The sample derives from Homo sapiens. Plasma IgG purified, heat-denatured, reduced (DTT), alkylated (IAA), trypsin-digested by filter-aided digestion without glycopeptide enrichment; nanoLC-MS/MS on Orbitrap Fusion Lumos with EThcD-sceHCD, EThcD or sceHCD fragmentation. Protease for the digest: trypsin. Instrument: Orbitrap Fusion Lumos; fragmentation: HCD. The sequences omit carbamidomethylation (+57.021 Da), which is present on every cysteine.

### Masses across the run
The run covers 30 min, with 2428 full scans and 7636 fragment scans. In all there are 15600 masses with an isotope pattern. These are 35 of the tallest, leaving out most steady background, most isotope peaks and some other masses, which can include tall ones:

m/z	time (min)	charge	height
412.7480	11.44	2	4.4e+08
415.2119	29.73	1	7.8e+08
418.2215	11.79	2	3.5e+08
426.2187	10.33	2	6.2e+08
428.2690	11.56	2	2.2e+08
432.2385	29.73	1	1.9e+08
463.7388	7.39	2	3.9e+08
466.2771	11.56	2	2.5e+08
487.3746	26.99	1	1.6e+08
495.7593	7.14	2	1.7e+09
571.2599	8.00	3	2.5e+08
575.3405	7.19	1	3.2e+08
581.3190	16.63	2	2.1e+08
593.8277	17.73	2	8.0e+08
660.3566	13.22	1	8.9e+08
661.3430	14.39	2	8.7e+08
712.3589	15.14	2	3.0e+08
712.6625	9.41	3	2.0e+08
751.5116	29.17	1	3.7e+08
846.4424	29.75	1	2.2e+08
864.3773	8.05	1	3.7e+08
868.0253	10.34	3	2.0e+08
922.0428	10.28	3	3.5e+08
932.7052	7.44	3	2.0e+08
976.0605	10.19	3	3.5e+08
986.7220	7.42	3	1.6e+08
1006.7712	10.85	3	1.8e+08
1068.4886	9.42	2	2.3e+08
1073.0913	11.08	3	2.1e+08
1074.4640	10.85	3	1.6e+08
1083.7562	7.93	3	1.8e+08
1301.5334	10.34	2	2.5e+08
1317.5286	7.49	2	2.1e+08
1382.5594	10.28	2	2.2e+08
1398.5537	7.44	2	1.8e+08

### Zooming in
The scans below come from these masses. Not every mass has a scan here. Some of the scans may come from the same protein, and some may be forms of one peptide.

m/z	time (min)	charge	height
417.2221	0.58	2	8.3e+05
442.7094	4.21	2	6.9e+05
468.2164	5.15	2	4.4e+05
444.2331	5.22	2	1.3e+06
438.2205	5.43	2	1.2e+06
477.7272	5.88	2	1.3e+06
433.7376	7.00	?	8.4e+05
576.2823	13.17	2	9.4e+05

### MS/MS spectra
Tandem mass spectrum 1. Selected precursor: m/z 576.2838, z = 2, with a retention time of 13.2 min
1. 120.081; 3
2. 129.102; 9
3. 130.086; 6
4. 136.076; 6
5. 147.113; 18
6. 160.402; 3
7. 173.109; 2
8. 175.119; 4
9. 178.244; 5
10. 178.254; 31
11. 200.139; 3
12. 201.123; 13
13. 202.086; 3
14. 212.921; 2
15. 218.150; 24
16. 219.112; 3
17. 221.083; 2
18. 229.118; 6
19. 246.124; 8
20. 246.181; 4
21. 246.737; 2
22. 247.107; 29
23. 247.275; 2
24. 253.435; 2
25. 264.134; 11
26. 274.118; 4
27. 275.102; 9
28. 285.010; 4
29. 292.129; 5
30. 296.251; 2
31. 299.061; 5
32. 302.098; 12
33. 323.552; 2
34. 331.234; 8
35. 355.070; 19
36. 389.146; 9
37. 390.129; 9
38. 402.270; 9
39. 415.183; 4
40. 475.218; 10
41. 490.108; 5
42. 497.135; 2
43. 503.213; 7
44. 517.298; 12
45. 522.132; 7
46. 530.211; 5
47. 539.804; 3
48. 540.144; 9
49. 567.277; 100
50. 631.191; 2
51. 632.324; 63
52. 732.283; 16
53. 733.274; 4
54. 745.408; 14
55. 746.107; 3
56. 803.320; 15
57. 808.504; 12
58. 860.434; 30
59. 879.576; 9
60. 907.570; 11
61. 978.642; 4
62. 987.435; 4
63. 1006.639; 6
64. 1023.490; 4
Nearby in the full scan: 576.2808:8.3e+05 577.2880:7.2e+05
Ion assignments: y1-H2O at 129.10, y1-NH3 at 130.09, Y immonium at 136.08, y1 at 147.11, y2-H2O at 200.14, y2-NH3 at 201.12, y2 at 218.15, DI internal at 229.12, a2 at 264.13, b2-H2O at 274.12, b2-NH3 at 275.10, b2 at 292.13, DDA internal at 302.10, y3 at 331.23, b3-H2O at 389.15, b3-NH3 at 390.13, y4 at 402.27, IDDA internal at 415.18, b4-NH3 at 503.21, y5 at 517.30, precursor-H2O++ at 567.28, y6 at 632.32, b6-H2O at 732.28, y7 at 745.41, b7-H2O at 803.32, y8 at 860.43, b9-H2O at 987.44, y9 at 1023.49
Proposed peptide: QYDIDDAIAK - 99%

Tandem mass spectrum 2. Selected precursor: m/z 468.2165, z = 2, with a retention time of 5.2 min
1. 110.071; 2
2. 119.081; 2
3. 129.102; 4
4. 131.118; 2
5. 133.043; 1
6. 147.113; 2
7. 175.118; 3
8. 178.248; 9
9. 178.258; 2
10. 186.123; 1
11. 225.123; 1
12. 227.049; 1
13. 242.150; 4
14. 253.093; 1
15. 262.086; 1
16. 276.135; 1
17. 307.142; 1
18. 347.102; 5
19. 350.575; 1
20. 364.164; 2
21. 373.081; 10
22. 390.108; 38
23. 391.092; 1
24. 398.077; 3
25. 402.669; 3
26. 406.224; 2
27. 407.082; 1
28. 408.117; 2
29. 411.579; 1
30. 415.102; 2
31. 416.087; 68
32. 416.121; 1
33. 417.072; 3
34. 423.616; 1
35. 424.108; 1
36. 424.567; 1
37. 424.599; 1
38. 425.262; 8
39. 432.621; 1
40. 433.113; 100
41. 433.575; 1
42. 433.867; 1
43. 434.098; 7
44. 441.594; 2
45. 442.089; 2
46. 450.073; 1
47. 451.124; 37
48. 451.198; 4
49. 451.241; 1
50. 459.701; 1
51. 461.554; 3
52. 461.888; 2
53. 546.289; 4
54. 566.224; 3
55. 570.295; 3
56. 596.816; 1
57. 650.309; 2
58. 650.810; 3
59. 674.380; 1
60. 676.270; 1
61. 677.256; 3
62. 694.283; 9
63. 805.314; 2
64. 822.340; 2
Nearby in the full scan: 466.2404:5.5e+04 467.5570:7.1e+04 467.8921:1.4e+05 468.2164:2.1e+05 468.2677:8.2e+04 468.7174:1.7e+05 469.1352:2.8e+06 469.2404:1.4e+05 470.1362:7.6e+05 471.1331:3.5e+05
Ion assignments: y1-H2O at 129.10, C(cam) immonium at 133.04, y1 at 147.11, b2-NH3 at 225.12, b2 at 242.15, y2 at 307.14, y3 at 364.16, y7-H2O++ at 402.67, y4 at 451.20, precursor-NH3++ at 459.70, y5 at 566.22, y6-H2O at 676.27, y6-NH3 at 677.26, y6 at 694.28, y7-NH3 at 805.31, y7 at 822.34
Proposed peptide: IQQDSGCK - 90%

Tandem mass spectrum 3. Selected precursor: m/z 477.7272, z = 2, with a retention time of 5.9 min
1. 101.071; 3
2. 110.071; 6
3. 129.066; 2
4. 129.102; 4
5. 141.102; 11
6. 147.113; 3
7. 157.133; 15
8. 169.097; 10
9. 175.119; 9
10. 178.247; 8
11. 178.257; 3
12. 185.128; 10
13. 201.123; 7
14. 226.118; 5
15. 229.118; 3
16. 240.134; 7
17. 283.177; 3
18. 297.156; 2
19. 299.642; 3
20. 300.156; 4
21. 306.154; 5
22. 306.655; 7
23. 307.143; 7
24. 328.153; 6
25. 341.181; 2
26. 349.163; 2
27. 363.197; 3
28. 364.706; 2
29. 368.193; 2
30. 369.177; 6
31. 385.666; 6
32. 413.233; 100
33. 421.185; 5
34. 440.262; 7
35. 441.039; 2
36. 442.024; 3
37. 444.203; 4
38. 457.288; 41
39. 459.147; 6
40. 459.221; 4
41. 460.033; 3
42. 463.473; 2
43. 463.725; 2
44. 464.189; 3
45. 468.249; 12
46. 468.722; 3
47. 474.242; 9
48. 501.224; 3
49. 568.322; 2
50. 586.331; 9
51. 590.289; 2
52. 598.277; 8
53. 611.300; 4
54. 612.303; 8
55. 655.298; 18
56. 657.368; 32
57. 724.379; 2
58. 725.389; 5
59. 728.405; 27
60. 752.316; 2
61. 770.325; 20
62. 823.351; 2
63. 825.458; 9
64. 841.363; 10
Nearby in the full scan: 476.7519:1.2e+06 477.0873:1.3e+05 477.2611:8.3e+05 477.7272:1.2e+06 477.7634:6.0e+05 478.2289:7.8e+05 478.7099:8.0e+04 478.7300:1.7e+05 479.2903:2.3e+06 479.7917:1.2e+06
Ion assignments: H immonium at 110.07, y1-H2O at 129.10, y1 at 147.11, a2 at 157.13, b2 at 185.13, y5++ at 299.64, b3 at 300.16, y2 at 307.14, y6++ at 328.15, GPGH internal at 349.16, y7++ at 385.67, y8++ at 421.19, y3 at 444.20, precursor-H2O++ at 468.72, y4 at 501.22, y5 at 598.28, y6 at 655.30, y7-H2O at 752.32, y7 at 770.33, y8-H2O at 823.35, y8 at 841.36
Proposed peptide: LADGPGHCK - 99%

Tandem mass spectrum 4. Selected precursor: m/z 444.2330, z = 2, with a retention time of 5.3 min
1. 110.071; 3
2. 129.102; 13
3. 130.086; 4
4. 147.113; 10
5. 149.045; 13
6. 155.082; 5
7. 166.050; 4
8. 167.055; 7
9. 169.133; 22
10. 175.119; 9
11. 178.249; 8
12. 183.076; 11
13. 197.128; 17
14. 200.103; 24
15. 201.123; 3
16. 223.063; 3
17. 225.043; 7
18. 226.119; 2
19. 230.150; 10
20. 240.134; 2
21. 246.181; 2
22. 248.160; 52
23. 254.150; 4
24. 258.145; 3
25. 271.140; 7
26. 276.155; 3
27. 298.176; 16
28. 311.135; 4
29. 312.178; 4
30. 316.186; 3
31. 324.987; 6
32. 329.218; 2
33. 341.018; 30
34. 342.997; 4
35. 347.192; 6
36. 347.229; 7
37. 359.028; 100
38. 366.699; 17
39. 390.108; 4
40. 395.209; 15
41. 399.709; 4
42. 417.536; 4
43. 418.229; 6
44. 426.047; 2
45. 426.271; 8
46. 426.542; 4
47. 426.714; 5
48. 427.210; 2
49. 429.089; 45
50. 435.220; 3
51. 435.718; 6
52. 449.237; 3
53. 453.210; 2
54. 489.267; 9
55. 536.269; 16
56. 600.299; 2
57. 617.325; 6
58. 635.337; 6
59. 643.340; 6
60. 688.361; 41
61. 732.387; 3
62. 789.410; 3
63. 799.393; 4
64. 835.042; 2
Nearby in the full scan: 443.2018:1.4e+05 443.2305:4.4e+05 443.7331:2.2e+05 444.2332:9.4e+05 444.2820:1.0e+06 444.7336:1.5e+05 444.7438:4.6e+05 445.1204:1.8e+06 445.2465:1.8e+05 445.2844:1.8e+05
Ion assignments: y1-H2O at 129.10, y1-NH3 at 130.09, y1 at 147.11, b2-NH3 at 183.08, b2 at 200.10, y2-H2O at 258.15, b3 at 271.14, y2 at 276.16, y3 at 347.19, y8-H2O++ at 399.71, y4 at 418.23, precursor-NH3++ at 435.72, b5-NH3 at 453.21, y5 at 489.27, y6-NH3 at 600.30, y6 at 617.33, y7 at 688.36, y8-NH3 at 799.39
Proposed peptide: AQAQAAAEK - 99%

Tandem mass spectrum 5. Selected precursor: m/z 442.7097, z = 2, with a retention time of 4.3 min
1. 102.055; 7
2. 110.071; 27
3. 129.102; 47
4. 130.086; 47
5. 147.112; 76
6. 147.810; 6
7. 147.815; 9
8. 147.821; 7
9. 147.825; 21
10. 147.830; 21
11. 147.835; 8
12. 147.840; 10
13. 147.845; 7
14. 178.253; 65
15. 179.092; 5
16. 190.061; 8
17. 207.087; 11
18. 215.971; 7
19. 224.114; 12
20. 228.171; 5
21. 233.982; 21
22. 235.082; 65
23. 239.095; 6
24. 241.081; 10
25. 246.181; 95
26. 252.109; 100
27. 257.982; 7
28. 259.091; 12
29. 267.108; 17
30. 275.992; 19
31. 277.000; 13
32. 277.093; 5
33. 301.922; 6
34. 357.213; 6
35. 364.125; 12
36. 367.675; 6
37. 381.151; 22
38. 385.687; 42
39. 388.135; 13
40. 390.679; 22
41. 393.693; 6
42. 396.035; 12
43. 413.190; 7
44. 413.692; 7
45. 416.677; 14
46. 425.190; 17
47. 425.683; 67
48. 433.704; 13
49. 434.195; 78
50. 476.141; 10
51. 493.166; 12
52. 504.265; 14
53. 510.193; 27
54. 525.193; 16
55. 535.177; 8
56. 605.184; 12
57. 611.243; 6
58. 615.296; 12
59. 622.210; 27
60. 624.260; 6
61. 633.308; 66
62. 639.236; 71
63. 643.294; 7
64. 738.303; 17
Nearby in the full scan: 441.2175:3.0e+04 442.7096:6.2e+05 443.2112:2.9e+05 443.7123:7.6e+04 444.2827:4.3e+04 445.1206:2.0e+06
Ion assignments: E immonium at 102.06, H immonium at 110.07, y1-H2O at 129.10, y1-NH3 at 130.09, y1 at 147.11, a2 at 224.11, y2-H2O at 228.17, b2-NH3 at 235.08, EE-H2O internal at 241.08, y2 at 246.18, b2 at 252.11, EE internal at 259.09, HE internal at 267.11, y3-H2O at 357.21, b3-NH3 at 364.13, b3 at 381.15, y6++ at 385.69, EEE internal at 388.14, precursor-H2O++ at 433.70, precursor-NH3++ at 434.20, b4-NH3 at 493.17, y4 at 504.27, b4 at 510.19, HEEE internal at 525.19, a5 at 611.24, y5-H2O at 615.30, b5-NH3 at 622.21, y5 at 633.31, b5 at 639.24, b6 at 738.30
Proposed peptide: NHEEEVK - 99%

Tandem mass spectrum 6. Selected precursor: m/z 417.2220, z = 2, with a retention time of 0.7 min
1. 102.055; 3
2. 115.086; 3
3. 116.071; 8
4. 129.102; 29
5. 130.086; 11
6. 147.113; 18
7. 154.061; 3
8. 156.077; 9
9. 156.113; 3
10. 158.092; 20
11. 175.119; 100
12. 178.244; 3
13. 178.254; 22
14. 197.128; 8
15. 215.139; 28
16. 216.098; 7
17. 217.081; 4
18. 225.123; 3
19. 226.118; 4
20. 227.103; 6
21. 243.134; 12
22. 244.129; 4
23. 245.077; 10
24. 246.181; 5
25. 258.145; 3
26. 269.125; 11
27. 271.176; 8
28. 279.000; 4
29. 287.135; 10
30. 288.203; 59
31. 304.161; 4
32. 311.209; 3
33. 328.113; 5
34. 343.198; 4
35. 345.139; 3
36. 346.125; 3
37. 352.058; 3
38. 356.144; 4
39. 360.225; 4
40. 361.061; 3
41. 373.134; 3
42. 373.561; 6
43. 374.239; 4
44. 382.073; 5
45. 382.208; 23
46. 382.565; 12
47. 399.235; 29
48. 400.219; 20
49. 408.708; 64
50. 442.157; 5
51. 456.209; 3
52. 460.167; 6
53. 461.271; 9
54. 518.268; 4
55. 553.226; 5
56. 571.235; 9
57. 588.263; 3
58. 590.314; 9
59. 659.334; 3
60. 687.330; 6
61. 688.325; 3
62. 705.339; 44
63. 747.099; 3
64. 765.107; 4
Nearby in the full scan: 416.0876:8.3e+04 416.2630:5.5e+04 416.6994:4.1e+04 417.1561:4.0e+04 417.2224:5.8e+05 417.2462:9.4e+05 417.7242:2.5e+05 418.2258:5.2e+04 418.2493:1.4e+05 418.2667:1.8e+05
Ion assignments: E immonium at 102.06, y1-H2O at 129.10, y1-NH3 at 130.09, y1 at 147.11, b2-H2O at 226.12, b2-NH3 at 227.10, b2 at 244.13, y2 at 246.18, DET-H2O internal at 328.11, y3-NH3 at 343.20, ETN internal at 345.14, DET internal at 346.13, b3-NH3 at 356.14, y3 at 360.23, precursor-NH3++ at 408.71, b4-H2O at 456.21, DETN internal at 460.17, y4 at 461.27, b5-NH3 at 571.24, b5 at 588.26, y5 at 590.31, a6 at 659.33, b6 at 687.33, y6 at 705.34
Proposed peptide: KDETNVK - 99%

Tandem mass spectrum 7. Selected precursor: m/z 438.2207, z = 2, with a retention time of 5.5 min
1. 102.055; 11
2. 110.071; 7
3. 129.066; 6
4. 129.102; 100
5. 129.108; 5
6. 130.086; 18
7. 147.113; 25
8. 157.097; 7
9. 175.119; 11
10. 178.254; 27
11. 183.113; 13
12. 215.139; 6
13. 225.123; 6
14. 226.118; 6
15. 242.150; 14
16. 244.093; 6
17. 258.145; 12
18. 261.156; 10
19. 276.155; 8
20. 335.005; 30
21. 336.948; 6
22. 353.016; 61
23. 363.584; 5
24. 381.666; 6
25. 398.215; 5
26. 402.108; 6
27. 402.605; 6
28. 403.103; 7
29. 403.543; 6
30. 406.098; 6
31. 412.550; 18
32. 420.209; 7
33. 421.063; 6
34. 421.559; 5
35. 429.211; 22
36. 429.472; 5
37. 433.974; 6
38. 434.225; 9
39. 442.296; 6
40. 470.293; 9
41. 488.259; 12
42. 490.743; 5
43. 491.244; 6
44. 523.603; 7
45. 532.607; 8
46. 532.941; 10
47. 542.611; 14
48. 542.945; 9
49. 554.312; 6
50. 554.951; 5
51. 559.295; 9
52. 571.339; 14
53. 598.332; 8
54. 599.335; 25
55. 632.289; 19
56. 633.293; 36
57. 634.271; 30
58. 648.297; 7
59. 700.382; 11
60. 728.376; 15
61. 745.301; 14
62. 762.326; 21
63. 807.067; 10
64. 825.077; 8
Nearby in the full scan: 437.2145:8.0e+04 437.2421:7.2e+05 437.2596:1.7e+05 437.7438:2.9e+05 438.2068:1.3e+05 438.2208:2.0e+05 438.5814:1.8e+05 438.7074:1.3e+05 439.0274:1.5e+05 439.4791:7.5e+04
Ion assignments: y1 at 175.12, precursor-H2O++ at 429.21, y6 at 488.26, y7 at 559.30
Proposed peptide: SGATAGAAGGR - 65%; or other - 35%

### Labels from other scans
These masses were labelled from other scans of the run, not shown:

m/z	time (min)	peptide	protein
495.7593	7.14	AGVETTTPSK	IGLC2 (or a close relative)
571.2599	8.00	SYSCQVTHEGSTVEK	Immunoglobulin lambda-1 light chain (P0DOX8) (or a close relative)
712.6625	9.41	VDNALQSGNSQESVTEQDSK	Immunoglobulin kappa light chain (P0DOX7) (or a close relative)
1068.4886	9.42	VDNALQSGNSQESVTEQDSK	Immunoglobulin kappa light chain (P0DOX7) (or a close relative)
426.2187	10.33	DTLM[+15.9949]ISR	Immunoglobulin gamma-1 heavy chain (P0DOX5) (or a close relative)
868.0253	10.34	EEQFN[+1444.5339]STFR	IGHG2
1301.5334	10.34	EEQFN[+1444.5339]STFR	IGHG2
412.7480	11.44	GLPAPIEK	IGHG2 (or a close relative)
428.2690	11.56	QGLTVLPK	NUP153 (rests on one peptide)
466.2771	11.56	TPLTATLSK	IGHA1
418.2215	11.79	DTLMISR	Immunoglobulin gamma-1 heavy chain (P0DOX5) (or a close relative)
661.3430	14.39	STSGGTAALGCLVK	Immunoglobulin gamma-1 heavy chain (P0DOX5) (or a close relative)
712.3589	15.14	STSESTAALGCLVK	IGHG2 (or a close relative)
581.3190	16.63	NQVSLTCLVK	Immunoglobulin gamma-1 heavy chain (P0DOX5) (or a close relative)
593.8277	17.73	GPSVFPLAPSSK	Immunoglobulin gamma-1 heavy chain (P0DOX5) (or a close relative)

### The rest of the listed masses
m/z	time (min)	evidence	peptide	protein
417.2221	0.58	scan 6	KDETNVK	HNRNPC
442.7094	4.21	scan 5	NHEEEVK	KRT18 (or a close relative)
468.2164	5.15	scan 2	IQQDSGCK	KHSRP
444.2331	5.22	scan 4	AQAQAAAEK	PLEC
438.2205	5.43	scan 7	SGATAGAAGGR (uncertain)	CCT4, if the peptide is right
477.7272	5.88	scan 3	LADGPGHCK	CD5L
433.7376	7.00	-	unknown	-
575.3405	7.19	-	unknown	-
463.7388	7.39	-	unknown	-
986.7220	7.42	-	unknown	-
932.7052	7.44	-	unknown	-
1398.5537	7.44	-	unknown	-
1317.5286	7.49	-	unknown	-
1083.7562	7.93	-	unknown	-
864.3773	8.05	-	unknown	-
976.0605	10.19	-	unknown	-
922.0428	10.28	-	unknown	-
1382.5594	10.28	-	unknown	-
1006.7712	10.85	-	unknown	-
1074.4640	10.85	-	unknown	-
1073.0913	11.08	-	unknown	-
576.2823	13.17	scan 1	QYDIDDAIAK	PLEC
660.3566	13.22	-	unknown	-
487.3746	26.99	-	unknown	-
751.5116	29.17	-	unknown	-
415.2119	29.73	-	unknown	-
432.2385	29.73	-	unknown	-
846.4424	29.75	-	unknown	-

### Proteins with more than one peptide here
- Scans 1 and 4: 2 peptides of Plectin (PLEC, Q15149). These scans cover residues 2266-2274 and 4339-4348 of its 4684 residues.